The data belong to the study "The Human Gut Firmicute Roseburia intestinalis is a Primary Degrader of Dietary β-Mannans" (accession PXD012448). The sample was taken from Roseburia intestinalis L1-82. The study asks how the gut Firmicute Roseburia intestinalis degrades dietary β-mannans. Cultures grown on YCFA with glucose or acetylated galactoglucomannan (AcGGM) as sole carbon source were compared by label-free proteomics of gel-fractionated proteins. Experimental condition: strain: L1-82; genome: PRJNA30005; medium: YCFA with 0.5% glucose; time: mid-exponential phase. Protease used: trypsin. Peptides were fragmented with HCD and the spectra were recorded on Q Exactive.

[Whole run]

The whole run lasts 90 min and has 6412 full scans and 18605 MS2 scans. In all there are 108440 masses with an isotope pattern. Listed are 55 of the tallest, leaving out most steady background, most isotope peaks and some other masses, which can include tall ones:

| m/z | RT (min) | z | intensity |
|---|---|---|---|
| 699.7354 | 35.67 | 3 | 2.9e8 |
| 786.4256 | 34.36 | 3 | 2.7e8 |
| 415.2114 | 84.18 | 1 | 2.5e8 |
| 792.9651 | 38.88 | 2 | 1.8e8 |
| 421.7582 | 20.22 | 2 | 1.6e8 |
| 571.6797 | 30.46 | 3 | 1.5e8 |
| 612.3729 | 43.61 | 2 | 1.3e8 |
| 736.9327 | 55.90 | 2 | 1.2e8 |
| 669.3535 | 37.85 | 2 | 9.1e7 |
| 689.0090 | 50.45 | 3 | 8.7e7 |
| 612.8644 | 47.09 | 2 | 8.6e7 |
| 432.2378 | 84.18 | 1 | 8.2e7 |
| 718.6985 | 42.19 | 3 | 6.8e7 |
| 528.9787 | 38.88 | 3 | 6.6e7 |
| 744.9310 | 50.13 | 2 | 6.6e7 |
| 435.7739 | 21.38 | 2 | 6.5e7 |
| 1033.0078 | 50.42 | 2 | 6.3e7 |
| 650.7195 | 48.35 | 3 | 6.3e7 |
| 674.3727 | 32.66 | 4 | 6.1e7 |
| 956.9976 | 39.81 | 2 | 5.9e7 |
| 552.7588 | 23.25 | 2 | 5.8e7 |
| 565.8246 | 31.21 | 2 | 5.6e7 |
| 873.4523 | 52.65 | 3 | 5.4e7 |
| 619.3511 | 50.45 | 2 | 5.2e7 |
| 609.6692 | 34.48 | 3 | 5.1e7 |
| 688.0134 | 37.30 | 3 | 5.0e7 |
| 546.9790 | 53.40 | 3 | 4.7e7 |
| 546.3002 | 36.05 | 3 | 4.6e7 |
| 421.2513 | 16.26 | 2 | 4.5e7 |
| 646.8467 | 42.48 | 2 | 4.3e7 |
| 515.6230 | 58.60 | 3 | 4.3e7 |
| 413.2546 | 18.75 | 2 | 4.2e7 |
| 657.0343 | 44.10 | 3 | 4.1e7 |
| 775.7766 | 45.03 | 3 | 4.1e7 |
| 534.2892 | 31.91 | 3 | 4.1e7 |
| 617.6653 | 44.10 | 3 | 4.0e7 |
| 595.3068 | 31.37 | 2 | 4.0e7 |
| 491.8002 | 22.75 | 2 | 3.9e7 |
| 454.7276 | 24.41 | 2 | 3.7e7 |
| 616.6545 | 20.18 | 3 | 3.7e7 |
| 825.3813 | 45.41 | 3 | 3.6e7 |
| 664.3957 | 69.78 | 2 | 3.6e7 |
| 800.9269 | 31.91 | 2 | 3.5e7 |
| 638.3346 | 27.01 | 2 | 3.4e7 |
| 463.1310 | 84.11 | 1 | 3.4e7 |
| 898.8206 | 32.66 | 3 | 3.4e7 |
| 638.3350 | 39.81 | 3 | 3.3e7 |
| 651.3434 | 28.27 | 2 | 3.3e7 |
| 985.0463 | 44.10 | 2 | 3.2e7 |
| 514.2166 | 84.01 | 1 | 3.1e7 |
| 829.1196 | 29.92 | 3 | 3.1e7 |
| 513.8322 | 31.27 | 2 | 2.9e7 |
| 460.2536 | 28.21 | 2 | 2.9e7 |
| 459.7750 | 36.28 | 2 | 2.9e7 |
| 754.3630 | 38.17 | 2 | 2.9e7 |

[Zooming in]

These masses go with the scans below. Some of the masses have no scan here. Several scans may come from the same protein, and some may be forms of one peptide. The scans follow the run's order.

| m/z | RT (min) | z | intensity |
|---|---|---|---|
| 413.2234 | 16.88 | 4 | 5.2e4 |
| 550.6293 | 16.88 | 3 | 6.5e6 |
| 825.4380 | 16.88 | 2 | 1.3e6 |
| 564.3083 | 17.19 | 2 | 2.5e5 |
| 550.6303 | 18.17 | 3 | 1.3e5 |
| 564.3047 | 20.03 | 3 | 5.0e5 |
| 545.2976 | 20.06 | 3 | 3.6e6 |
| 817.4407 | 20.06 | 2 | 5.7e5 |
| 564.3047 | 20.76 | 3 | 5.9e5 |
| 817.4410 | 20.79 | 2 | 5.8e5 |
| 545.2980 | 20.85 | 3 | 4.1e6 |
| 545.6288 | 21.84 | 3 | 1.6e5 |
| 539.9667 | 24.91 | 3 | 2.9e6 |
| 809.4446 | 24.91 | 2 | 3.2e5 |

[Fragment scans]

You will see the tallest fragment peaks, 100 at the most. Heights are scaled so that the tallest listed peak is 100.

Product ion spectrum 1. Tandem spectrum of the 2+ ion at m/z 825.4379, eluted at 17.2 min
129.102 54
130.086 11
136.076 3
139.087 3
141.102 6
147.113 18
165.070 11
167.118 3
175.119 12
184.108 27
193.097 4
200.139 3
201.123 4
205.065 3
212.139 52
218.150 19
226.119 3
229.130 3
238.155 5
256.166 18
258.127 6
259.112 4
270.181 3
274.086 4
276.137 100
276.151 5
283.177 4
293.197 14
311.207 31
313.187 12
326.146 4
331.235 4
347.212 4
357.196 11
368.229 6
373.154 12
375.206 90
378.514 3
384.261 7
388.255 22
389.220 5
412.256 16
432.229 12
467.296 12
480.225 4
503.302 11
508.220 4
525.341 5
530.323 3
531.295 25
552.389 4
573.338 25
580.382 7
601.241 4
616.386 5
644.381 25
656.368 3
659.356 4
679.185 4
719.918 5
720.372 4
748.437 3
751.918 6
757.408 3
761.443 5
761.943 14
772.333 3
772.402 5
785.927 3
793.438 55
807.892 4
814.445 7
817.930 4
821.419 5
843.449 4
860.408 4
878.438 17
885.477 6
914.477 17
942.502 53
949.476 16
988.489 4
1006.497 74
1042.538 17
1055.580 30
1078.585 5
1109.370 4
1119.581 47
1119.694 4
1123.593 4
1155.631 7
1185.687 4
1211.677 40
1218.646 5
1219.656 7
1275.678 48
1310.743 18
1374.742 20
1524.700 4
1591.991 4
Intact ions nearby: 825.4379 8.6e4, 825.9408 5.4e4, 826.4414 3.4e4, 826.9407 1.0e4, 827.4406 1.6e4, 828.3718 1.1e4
Candidates, best first: {"M(+15.99)KVGVIGAGTM(+15.99)GQGIAK": "99%"}
From: 3-hydroxybutyryl-CoA dehydrogenase (hbd, A0AAQ2UA55)
Peak assignments: b2 276.137, b3 375.206, y11 1006.497, parent-CH4SO^2+ 793.438, y1-H2O 129.102, y11-CH4SO 942.502, b2-CH4SO 212.139, y14 1275.678, y12 1119.581, y14-CH4SO 1211.677, b3-CH4SO 311.207, y12-CH4SO 1055.580, b5 531.295, b6 644.381, y6 573.338, y4 388.255, y15 1374.742, y2 218.150, y15-CH4SO 1310.743, y1 147.113, internal-VGV 256.166, y9 878.438, y10 949.476, b4 432.229, b5-CH4SO 467.296, y1-NH3 130.086, a5 503.302, b3-H2O 357.196, internal-KVGV 384.261, y13 isotope 1219.656, b6-CH4SO 580.382, y9-CH4SO 814.445, y10-CH4SO 885.477, y16^2+ 751.918, b2-H2O 258.127, b4-CH4SO 368.229, y13 1218.646, y16-CH4SO^2+ 719.918, y8 821.419, a6 616.386, a3 347.212, b2-NH3 259.112, y2-NH3 201.123, y3 331.235, y7 720.372, y11-H2O 988.489, y2-H2O 200.139, y7-CH4SO 656.368, internal-GVI 270.181, internal-M(+15.99)G 205.065

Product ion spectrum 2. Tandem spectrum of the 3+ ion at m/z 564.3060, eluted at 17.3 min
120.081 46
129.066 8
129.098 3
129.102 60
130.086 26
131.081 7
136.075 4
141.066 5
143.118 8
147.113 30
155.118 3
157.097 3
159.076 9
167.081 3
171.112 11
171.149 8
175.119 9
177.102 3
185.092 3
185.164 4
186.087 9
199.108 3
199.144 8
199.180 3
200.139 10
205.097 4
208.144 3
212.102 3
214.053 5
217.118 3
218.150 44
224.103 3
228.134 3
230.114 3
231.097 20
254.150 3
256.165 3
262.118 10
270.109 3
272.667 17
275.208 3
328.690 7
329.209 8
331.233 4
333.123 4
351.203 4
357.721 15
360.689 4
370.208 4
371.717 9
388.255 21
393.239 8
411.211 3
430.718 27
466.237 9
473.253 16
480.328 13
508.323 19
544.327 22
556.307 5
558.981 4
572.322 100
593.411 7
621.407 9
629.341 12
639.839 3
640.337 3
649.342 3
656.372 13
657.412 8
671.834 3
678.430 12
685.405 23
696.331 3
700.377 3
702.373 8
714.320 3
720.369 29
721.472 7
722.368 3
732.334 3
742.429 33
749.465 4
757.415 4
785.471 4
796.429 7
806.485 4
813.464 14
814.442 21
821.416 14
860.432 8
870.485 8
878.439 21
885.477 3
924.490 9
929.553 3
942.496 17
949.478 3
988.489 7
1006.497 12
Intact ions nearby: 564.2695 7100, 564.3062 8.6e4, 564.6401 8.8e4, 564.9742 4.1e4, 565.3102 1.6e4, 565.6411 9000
Relative to scan 1, this peptide measures about 41.03 Da heavier. Shared peaks include scan 1's y2, y3, y4, y7, y8, y9, y10 and y11. Shifted by that mass: scan 1's b4 to 473.253, b5 to 572.322, b6 to 685.405.
Candidates, best first: {"(+57.02)-MKVGVIGAGTM(+15.99)GQGIAK": "60%", "MK(+57.02)VGVIGAGTM(+15.99)GQGIAK": "10%"}
Positional isomers that this scan does not fully resolve.
From: 3-hydroxybutyryl-CoA dehydrogenase (hbd, A0AAQ2UA55), if the peptide is right
Peak assignments for the leading candidate: b5 572.322, y1-H2O 129.102, y2 218.150, b7 742.429, y1 147.113, y7 720.369, y9-H2O^2+ 430.718, y1-NH3 130.086, b6 685.405, a5 544.327, y9 878.439, y4 388.255, y9-CH4SO 814.442, y11-CH4SO 942.496, b4 473.253, y8 821.416, b8 813.464, y7-CH4SO 656.372, y11 1006.497, internal-IG 171.112, y2-H2O 200.139, y10-H2O^2+ 466.237, b7^2+ 371.717, internal-GQ 186.087, internal-GT 159.076, b9 870.485, internal-GA 129.066, y9-H2O 860.432, internal-IG-CO 143.118, a6 657.412, y11-H2O 988.489, y7-CH4SO^2+ 328.690, internal-GT-CO 131.081, internal-GT-H2O 141.066, y6-NH3 556.307, y8-CH4SO 757.415, internal-M(+15.99)GQ 333.123, y3 331.233, y7^2+ 360.689, internal-QGIA 370.208, a8 785.471, internal-VG 157.097, internal-VGV 256.165, b14-H2O^2+ 671.834, internal-AGT 230.114, internal-AGT-H2O 212.102, y8^2+ 411.211, y10 949.478, y10-CH4SO 885.477

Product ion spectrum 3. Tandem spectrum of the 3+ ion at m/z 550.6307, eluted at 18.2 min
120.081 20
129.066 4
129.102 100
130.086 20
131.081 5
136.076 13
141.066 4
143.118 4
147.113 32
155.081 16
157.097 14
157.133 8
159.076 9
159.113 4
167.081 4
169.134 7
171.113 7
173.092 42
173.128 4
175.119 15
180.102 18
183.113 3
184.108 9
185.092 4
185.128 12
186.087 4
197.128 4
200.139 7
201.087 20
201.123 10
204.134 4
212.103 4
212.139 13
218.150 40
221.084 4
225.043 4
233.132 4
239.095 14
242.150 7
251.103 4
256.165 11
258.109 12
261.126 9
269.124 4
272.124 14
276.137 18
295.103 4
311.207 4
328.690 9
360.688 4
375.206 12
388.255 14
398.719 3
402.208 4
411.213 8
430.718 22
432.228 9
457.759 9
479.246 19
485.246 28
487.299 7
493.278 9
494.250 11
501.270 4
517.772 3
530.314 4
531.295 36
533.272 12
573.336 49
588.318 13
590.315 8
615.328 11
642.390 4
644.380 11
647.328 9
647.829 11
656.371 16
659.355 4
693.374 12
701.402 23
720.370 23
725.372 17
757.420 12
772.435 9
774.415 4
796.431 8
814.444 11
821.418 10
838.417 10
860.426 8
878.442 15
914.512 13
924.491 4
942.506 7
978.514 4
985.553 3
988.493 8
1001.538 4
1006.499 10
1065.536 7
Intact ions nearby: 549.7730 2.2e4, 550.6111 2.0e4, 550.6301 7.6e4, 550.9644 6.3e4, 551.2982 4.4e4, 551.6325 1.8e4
Same neutral mass as scan 1, in a different charge state. The peaks in common include that scan's y1, y2, y4, y6, y7, y8, y9 and y11.
Candidates, best first: {"M(+15.99)KVGVIGAGTM(+15.99)GQGIAK": "99%"}
From: 3-hydroxybutyryl-CoA dehydrogenase (hbd, A0AAQ2UA55)
Peak assignments: y1-H2O 129.102, y6 573.336, y2 218.150, b5 531.295, y1 147.113, y7 720.370, b7 701.402, y9-H2O^2+ 430.718, y1-NH3 130.086, b2 276.137, y7-CH4SO 656.371, y9 878.442, y4 388.255, b2-CH4SO 212.139, b3 375.206, y8-CH4SO 757.420, internal-VGV 256.165, b6 644.380, y9-CH4SO 814.444, y8 821.418, y11 1006.499, y2-NH3 201.123, y7-CH4SO^2+ 328.690, b4 432.228, b8 772.435, y9-H2O 860.426, y11-H2O 988.493, y8^2+ 411.213, y11-CH4SO 942.506, y2-H2O 200.139, internal-IGA 242.150, internal-GAG 186.087, b3-CH4SO 311.207, y7^2+ 360.688, y8-H2O^2+ 402.208

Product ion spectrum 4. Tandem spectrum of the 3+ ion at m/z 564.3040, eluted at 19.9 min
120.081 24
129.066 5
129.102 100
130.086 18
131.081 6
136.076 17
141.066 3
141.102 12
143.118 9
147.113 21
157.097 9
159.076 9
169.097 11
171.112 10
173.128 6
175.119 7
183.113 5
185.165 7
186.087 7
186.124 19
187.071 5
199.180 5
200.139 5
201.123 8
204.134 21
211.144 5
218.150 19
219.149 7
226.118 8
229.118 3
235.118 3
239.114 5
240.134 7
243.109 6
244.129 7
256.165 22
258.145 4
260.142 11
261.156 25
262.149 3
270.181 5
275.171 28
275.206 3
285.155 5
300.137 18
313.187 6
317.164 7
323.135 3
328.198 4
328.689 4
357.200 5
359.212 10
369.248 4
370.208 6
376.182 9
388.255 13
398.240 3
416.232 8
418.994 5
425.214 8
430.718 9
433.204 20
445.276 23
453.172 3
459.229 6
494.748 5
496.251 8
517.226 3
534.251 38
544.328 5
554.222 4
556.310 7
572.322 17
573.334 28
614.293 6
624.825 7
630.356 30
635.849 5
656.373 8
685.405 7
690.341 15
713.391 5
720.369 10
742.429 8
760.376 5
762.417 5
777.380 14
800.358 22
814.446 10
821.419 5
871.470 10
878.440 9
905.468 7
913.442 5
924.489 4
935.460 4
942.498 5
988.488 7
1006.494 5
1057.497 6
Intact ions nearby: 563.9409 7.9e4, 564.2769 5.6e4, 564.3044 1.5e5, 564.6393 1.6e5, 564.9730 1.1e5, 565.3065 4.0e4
Against scan 3, the neutral mass is about 41.02 Da heavier. The peaks in common include scan 3's y1, y2, y4, y6, y7, y8, y9 and y11. Moved by the same mass: scan 3's b2 to 317.164, b3 to 416.232, b5 to 572.322, b6 to 685.405, b7 to 742.429.
Candidates, best first: {"(+57.02)-MKVGVIGAGTM(+15.99)GQGIAK": "50%", "MK(+57.02)VGVIGAGTM(+15.99)GQGIAK": "20%"}
Positional isomers that this scan does not fully resolve.
From: 3-hydroxybutyryl-CoA dehydrogenase (hbd, A0AAQ2UA55), if the peptide is right
Peak assignments for the leading candidate: y1-H2O 129.102, y6 573.334, internal-VGV 256.165, y1 147.113, y2 218.150, y1-NH3 130.086, b2-NH3 300.137, b5 572.322, y4 388.255, y7 720.369, y9-CH4SO 814.446, y9-H2O^2+ 430.718, y9 878.440, y2-NH3 201.123, y7-CH4SO 656.373, b7 742.429, b3 416.232, y6-NH3 556.310, internal-GAG 186.087, b2 317.164, b6 685.405, y11-H2O 988.488, internal-GQG 243.109, internal-QGIA 370.208, y11 1006.494, y11-H2O^2+ 494.748, a5 544.328, y2-H2O 200.139, y8 821.419, y11-CH4SO 942.498, internal-GVI 270.181, internal-VGVI 369.248

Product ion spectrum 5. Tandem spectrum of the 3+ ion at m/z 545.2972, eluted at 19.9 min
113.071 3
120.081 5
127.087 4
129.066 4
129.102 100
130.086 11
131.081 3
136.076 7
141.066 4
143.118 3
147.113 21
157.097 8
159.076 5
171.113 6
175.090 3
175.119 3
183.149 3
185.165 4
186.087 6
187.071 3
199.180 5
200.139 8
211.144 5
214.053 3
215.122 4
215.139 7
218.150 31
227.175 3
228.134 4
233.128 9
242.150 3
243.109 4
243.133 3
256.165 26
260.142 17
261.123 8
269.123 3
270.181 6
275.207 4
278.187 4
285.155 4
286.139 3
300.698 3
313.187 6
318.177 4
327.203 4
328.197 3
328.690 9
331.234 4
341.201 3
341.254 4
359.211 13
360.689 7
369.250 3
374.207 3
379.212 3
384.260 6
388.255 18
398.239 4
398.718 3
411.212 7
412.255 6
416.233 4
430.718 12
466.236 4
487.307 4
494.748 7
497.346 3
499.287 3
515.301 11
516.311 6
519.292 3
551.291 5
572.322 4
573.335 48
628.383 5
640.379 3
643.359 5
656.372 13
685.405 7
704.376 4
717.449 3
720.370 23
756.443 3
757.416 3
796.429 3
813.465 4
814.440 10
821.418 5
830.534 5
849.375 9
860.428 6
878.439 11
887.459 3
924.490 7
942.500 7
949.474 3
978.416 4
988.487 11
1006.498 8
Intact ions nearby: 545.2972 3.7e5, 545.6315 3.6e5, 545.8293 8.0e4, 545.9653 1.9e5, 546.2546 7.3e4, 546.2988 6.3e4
Against scan 1, this peptide measures about 15.99 Da lighter. Recurring here: scan 1's y3, y4, y6, y7, y8, y9, y10 and y11. Moved by the same mass: scan 1's b2 to 260.142, b3 to 359.211, b4 to 416.233, b5 to 515.301, b6 to 628.383.
Candidates, best first: {"MKVGVIGAGTM(+15.99)GQGIAK": "99%"}
From: 3-hydroxybutyryl-CoA dehydrogenase (hbd, A0AAQ2UA55)
Peak assignments: y1-H2O 129.102, y6 573.335, y2 218.150, internal-VGV 256.165, y7 720.370, y1 147.113, y4 388.255, b2 260.142, y7-CH4SO 656.372, b3 359.211, y9-H2O^2+ 430.718, y1-NH3 130.086, y9 878.439, b5 515.301, y11-H2O 988.487, y9-CH4SO 814.440, y7-CH4SO^2+ 328.690, internal-VG 157.097, y11 1006.498, y2-H2O 200.139, y7^2+ 360.689, y8^2+ 411.212, y11-CH4SO 942.500, b7 685.405, y11-H2O^2+ 494.748, y9-H2O 860.428, internal-GVI 270.181, internal-GQ 186.087, y5 516.311, internal-IG 171.113, internal-KVGV 384.260, y8 821.418, b6 628.383, internal-GT 159.076, y12-H2O^2+ 551.291, b9 813.465, internal-GQG 243.109, y3 331.234, y10-H2O^2+ 466.236, internal-GT-H2O 141.066, a5 487.307, b4 416.233, internal-GA 129.066, internal-GVIG 327.203, internal-GT-CO 131.081, internal-VGVI 369.250, internal-IG-CO 143.118, y8-CH4SO 757.416, b3-H2O 341.201, b8 756.443, b9-NH3^2+ 398.718, y5-NH3 499.287, internal-IGA 242.150, y8-CH4SO^2+ 379.212, y10 949.474

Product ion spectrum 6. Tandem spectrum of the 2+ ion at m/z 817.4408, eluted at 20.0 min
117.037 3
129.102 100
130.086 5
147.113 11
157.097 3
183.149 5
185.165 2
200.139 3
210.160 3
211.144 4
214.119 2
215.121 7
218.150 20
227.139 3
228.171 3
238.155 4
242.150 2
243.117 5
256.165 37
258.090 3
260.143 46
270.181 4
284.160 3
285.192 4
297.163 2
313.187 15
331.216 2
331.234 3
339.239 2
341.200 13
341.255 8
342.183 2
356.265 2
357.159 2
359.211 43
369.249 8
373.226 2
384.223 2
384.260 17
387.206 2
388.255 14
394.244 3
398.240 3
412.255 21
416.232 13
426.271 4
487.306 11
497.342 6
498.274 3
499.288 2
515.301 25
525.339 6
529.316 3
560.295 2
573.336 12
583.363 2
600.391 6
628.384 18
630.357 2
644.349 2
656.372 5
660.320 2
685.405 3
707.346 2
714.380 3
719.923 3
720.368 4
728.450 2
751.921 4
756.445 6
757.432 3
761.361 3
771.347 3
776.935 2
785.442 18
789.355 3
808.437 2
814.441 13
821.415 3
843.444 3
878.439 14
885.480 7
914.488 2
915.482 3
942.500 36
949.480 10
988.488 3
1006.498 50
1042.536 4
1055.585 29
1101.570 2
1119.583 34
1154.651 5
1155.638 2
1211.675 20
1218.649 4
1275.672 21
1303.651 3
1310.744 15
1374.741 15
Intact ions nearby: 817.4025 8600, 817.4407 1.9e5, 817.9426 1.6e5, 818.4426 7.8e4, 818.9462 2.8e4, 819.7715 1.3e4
Same neutral mass as scan 5, at another charge and at about the same time. Shared peaks include scan 5's y3, y4, y6, y7, y8, y9, y10 and y11.
Candidates, best first: {"MKVGVIGAGTM(+15.99)GQGIAK": "99%"}
From: 3-hydroxybutyryl-CoA dehydrogenase (hbd, A0AAQ2UA55)
Peak assignments: y1-H2O 129.102, y11 1006.498, b2 260.143, b3 359.211, internal-VGV 256.165, y11-CH4SO 942.500, y12 1119.583, y12-CH4SO 1055.585, b5 515.301, y14 1275.672, y2 218.150, y14-CH4SO 1211.675, b6 628.384, parent-CH4SO^2+ 785.442, internal-KVGV 384.260, y15-CH4SO 1310.744, y15 1374.741, y4 388.255, y9 878.439, b4 416.232, b3-H2O 341.200, y9-CH4SO 814.441, y6 573.336, y1 147.113, a5 487.306, y10 949.480, internal-VGVI 369.249, y10-CH4SO 885.480, a6 600.391, b8 756.445, y7-CH4SO 656.372, y1-NH3 130.086, b2-NH3 243.117, y13-CH4SO 1154.651, y13 1218.649, y16^2+ 751.921, internal-GVI 270.181, y7 720.368, internal-KVG 285.192, y2-H2O 200.139, y8 821.415, b5-NH3 498.274, internal-VG 157.097, internal-KV 228.171, y11-H2O 988.488, y16-CH4SO^2+ 719.923, b7 685.405, b14 1303.651, y3 331.234, parent-H2O^2+ 808.437, y12^2+ 560.295, y5-NH3 499.288, b3-NH3 342.183, internal-IGA 242.150, a3 331.216, y12-H2O 1101.570, a8 728.450

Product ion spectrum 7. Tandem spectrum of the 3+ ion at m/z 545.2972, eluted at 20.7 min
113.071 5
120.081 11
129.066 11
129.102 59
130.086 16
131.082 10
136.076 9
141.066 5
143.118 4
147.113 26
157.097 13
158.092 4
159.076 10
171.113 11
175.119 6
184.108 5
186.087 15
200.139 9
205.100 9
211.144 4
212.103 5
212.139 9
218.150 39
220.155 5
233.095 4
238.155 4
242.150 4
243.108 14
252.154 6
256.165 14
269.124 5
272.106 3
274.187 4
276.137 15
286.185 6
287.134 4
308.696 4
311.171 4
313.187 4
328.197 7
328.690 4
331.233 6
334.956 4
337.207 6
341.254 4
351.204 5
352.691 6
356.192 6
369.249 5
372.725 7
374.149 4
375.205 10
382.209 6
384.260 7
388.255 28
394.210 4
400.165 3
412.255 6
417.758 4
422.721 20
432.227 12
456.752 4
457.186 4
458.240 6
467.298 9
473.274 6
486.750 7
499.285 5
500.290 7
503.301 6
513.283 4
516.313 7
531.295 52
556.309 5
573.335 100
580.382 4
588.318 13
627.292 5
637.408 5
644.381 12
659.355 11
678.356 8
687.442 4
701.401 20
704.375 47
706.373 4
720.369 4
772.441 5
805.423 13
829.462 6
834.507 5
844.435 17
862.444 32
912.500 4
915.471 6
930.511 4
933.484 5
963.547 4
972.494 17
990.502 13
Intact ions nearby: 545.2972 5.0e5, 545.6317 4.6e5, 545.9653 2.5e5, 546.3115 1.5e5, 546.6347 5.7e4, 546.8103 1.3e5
The same precursor as scan 5. A modification may sit on another residue here, which would move the fragments between the two sites. Shared peaks include that scan's y1, y2, y3, y4, y5 and y6.
Candidates, best first: {"M(+15.99)KVGVIGAGTMGQGIAK": "99%"}
From: 3-hydroxybutyryl-CoA dehydrogenase (hbd, A0AAQ2UA55)
Peak assignments: y6 573.335, y1-H2O 129.102, b5 531.295, y7 704.375, y2 218.150, y9 862.444, y4 388.255, y1 147.113, y9-H2O^2+ 422.721, b7 701.401, y9-H2O 844.435, y11-H2O 972.494, y1-NH3 130.086, b2 276.137, internal-GQ 186.087, internal-VGV 256.165, internal-GQG 243.108, y8 805.423, y11 990.502, internal-VG 157.097, b6 644.381, b4 432.227, internal-GA 129.066, internal-IG 171.113, b3 375.205, internal-GT-CO 131.082, internal-GT 159.076, b2-CH4SO 212.139, y2-H2O 200.139, internal-TM-CO 205.100, b5-CH4SO 467.298, y5 516.313, internal-KVGV 384.260, y11-H2O^2+ 486.750, y7^2+ 352.691, a5 503.301, y10-H2O 915.471, y10-H2O^2+ 458.240, y3 331.233, internal-GQGI 356.192, b9 829.462, b7^2+ 351.204, b8 772.441, y10 933.484, y5-NH3 499.285, internal-VGVI 369.249, internal-GT-H2O 141.066, y6-NH3 556.309, b6-CH4SO 580.382, internal-IG-CO 143.118, b10 930.511, b10-H2O 912.500, internal-TM 233.095, internal-MGQG 374.149, internal-GQ-CO 158.092, y8-H2O^2+ 394.210, b10-H2O^2+ 456.752, b5-H2O 513.283, internal-IGA 242.150, internal-GAGT 287.134

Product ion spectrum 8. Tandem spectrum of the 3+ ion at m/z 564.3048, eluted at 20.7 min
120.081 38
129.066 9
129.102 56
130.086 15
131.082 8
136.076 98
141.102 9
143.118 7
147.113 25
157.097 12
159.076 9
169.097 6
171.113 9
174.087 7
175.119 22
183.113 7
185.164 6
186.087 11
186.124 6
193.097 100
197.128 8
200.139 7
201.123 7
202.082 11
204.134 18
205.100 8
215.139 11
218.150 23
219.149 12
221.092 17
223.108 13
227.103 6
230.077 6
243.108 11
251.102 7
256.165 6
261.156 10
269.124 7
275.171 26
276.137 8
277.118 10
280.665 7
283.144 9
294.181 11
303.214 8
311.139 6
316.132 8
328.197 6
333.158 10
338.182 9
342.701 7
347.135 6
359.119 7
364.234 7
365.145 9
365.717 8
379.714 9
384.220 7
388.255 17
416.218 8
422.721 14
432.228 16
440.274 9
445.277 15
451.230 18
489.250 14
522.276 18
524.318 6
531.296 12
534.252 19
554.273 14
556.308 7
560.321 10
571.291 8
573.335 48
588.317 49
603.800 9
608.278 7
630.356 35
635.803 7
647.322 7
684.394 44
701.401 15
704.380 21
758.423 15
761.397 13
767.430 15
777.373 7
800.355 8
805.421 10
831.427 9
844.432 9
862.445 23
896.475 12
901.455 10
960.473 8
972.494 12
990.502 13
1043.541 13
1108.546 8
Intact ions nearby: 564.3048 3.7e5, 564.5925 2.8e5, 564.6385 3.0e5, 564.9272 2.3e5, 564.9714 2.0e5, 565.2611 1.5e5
Compared with scan 3, the neutral mass is about 41.02 Da heavier. The peaks in common include scan 3's y1, y2, y4 and y6. Moved by the same mass: that scan's y8 to 862.445 (y9 here).
Candidates, best first: {"(+57.02)-M(+15.99)KVGVIGAGTMGQGIAK": "60%", "M(+15.99)K(+57.02)VGVIGAGTMGQGIAK": "15%"}
Positional isomers that this scan does not fully resolve.
From: 3-hydroxybutyryl-CoA dehydrogenase (hbd, A0AAQ2UA55), if the peptide is right
Peak assignments for the leading candidate: y1-H2O 129.102, b5 588.317, y6 573.335, y1 147.113, y9 862.445, y2 218.150, y7 704.380, y4 388.255, b3 432.228, y1-NH3 130.086, b7 758.423, b6 701.401, b4 489.250, y9-H2O^2+ 422.721, y11 990.502, y11-H2O 972.494, internal-GAG 186.087, internal-GQG 243.108, a5 560.321, y8 805.421, b2 333.158, y9-H2O 844.432, b7^2+ 379.714, b5-NH3 571.291, b2-NH3 316.132, y6-NH3 556.308, y2-NH3 201.123, y2-H2O 200.139, internal-GTMG 347.135, internal-VGV 256.165, b5-CH4SO 524.318

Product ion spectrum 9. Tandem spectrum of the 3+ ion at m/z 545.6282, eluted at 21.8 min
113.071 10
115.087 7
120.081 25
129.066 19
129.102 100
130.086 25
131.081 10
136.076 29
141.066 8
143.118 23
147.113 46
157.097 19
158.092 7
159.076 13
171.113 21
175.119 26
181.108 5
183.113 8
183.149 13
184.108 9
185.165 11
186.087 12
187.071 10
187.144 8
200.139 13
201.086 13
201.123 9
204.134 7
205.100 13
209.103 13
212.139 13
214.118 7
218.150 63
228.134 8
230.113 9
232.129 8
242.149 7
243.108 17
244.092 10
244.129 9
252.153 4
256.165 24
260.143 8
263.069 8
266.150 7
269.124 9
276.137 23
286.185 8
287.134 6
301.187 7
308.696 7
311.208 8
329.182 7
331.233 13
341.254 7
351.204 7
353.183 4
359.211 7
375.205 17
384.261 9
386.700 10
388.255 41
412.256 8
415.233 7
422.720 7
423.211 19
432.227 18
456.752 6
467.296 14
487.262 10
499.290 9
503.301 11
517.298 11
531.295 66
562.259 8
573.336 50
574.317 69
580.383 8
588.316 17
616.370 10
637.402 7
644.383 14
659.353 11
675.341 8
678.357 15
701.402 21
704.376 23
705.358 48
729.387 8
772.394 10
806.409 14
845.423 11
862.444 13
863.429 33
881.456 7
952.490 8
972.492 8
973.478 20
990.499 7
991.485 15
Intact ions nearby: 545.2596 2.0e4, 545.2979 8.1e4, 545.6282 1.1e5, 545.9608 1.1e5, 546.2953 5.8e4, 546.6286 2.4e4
Compared with scan 5, the neutral mass is about 0.99 Da heavier. Shared peaks include that scan's y1, y2, y3 and y4. Shifted by that mass: scan 5's y5 to 517.298, y6 to 574.317.
Candidates, best first: {"M(+15.99)KVGVIGAGTMGQ(+0.98)GIAK": "98%"}
From: 3-hydroxybutyryl-CoA dehydrogenase (hbd, A0AAQ2UA55)
Peak assignments: y1-H2O 129.102, y6 574.317, b5 531.295, y2 218.150, y7 705.358, y1 147.113, y4 388.255, y9 863.429, y1-NH3 130.086, internal-VGV 256.165, b2 276.137, b7 701.402, y11-H2O 973.478, y9-H2O^2+ 423.211, b4 432.227, b3 375.205, y11 991.485, b6 644.383, y8 806.409, b5-CH4SO 467.296, y3 331.233, b2-CH4SO 212.139, y2-H2O 200.139, internal-GAG 186.087, y9-H2O 845.423, y5 517.298, a5 503.301, internal-GQ(+0.98)G 244.092, internal-KVGV 384.261, internal-AGT 230.113, y2-NH3 201.123, b6-CH4SO 580.383, b3-CH4SO 311.208, internal-IGA 242.149, b7^2+ 351.204, b5^2+ 266.150, b7-CH4SO 637.402, b9^2+ 415.233, b10-H2O^2+ 456.752, internal-GAGT 287.134, y7^2+ 353.183

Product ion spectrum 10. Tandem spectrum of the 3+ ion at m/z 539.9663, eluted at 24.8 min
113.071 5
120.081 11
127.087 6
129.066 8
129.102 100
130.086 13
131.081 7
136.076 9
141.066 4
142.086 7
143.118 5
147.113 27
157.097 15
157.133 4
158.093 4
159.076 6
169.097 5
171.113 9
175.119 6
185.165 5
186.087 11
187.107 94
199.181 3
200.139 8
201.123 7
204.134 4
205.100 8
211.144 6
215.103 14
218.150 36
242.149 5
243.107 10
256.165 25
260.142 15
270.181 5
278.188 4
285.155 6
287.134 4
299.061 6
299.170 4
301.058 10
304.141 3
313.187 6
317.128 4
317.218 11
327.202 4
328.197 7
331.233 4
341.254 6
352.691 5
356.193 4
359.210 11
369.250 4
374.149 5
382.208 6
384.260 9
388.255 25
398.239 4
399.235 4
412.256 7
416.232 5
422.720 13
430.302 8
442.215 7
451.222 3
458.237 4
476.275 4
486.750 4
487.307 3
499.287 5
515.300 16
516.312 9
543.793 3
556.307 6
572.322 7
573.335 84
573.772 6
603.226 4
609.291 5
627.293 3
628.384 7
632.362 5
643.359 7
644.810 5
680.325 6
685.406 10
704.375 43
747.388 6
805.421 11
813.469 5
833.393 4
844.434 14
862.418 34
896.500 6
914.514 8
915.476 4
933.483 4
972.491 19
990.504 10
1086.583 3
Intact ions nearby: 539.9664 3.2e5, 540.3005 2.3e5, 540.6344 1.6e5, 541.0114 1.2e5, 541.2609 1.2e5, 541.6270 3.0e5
Against scan 6, this peptide measures about 15.99 Da lighter. Shared peaks include scan 6's b5, b6, b7, y1, y2, y3, y4 and y6. Moved by the same mass: scan 6's y7 to 704.375, y8 to 805.421, y10 to 933.483, y11 to 990.504.
Candidates, best first: {"MKVGVIGAGTMGQGIAK": "99%"}
From: 3-hydroxybutyryl-CoA dehydrogenase (hbd, A0AAQ2UA55)
Peak assignments: y1-H2O 129.102, y6 573.335, y7 704.375, y2 218.150, y1 147.113, y4 388.255, internal-VGV 256.165, y11-H2O 972.491, b5 515.300, b2 260.142, internal-VG 157.097, y9-H2O 844.434, y9-H2O^2+ 422.720, y1-NH3 130.086, b3 359.210, internal-GQ 186.087, y8 805.421, internal-GQG 243.107, b7 685.406, y11 990.504, y5 516.312, internal-IG 171.113, internal-KVGV 384.260, internal-GA 129.066, y2-H2O 200.139, b10 914.514, b6 628.384, internal-GT-CO 131.081, y2-NH3 201.123, internal-GT 159.076, b10-H2O 896.500, y6-NH3 556.307, y7^2+ 352.691, internal-IG-CO 143.118, b9 813.469, b4 416.232, internal-GVI 270.181, y5-NH3 499.287, internal-MGQG 374.149, internal-IGA 242.149, internal-VGVI 369.250, y11-H2O^2+ 486.750, y3 331.233, internal-GVIG 327.202, internal-MGQ 317.128, internal-GT-H2O 141.066, internal-GQGI 356.193, internal-QGI 299.170, internal-GAGT 287.134, y10-H2O^2+ 458.237, y10 933.483, y10-H2O 915.476, internal-GQ-CO 158.093, a5 487.307

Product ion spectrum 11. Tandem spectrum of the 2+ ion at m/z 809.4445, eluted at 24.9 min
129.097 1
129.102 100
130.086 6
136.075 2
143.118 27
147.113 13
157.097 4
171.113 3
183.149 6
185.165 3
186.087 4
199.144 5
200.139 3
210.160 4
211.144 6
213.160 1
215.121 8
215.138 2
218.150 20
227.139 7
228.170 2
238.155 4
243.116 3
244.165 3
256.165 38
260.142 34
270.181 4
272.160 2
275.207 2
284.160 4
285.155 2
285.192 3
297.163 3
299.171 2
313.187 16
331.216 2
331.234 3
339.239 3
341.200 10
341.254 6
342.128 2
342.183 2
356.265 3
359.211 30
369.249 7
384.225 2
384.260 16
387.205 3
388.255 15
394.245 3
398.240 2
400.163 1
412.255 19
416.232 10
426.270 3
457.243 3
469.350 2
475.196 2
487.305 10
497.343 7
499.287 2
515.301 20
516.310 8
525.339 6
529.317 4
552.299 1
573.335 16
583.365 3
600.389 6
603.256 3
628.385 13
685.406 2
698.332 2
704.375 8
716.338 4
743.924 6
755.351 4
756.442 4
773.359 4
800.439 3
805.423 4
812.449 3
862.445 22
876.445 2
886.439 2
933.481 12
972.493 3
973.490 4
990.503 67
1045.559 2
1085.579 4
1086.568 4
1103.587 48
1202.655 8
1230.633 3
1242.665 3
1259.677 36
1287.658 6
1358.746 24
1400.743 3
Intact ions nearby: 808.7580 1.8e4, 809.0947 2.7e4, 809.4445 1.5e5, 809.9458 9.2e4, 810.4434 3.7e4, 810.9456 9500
The same neutral mass as scan 10, at another charge and at about the same time. The peaks in common include that scan's y3, y4, y5, y6, y7, y8, y10 and y11.
Candidates, best first: {"MKVGVIGAGTMGQGIAK": "99%"}
From: 3-hydroxybutyryl-CoA dehydrogenase (hbd, A0AAQ2UA55)
Peak assignments: y1-H2O 129.102, y11 990.503, y12 1103.587, internal-VGV 256.165, y14 1259.677, b2 260.142, b3 359.211, internal-IG-CO 143.118, y15 1358.746, y9 862.445, y2 218.150, b5 515.301, y6 573.335, internal-KVGV 384.260, y4 388.255, y1 147.113, b6 628.385, y10 933.481, b4 416.232, a5 487.305, b3-H2O 341.200, y7 704.375, y13 1202.655, y5 516.310, internal-VGVI 369.249, y1-NH3 130.086, y16^2+ 743.924, b14 1287.658, a6 600.389, internal-GVI 270.181, y8 805.423, b8 756.442, internal-VG 157.097, internal-GQ 186.087, y12-NH3 1086.568, y12-H2O 1085.579, b13 1230.633, b2-NH3 243.116, internal-KVG 285.192, y11-H2O 972.493, parent-H2O^2+ 800.439, y2-H2O 200.139, internal-IG 171.113, b15 1400.743, y3 331.234, internal-VI-CO 185.165, b7 685.406, b3-NH3 342.183, internal-KV 228.170, internal-QGI 299.171, b11 1045.559, y5-NH3 499.287, a3 331.216, internal-VI 213.160, y12^2+ 552.299

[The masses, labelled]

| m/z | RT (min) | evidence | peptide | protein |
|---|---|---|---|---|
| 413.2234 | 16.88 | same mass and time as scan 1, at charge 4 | M(+15.99)KVGVIGAGTM(+15.99)GQGIAK | hbd |
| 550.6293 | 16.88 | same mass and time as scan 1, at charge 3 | M(+15.99)KVGVIGAGTM(+15.99)GQGIAK | hbd |
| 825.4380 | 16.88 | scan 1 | M(+15.99)KVGVIGAGTM(+15.99)GQGIAK | hbd |
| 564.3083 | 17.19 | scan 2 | (+57.02)-MKVGVIGAGTM(+15.99)GQGIAK (uncertain) | hbd, if the peptide is right |
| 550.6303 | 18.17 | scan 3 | M(+15.99)KVGVIGAGTM(+15.99)GQGIAK | hbd |
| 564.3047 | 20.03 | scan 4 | (+57.02)-MKVGVIGAGTM(+15.99)GQGIAK (uncertain) | hbd, if the peptide is right |
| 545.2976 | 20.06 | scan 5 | MKVGVIGAGTM(+15.99)GQGIAK | hbd |
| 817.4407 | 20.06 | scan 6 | MKVGVIGAGTM(+15.99)GQGIAK | hbd |
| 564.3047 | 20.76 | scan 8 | (+57.02)-M(+15.99)KVGVIGAGTMGQGIAK (uncertain) | hbd, if the peptide is right |
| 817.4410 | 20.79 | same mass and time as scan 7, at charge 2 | M(+15.99)KVGVIGAGTMGQGIAK | hbd |
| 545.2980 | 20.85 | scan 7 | M(+15.99)KVGVIGAGTMGQGIAK | hbd |
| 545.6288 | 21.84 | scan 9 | M(+15.99)KVGVIGAGTMGQ(+0.98)GIAK | hbd |
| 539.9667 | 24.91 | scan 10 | MKVGVIGAGTMGQGIAK | hbd |
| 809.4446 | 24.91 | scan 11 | MKVGVIGAGTMGQGIAK | hbd |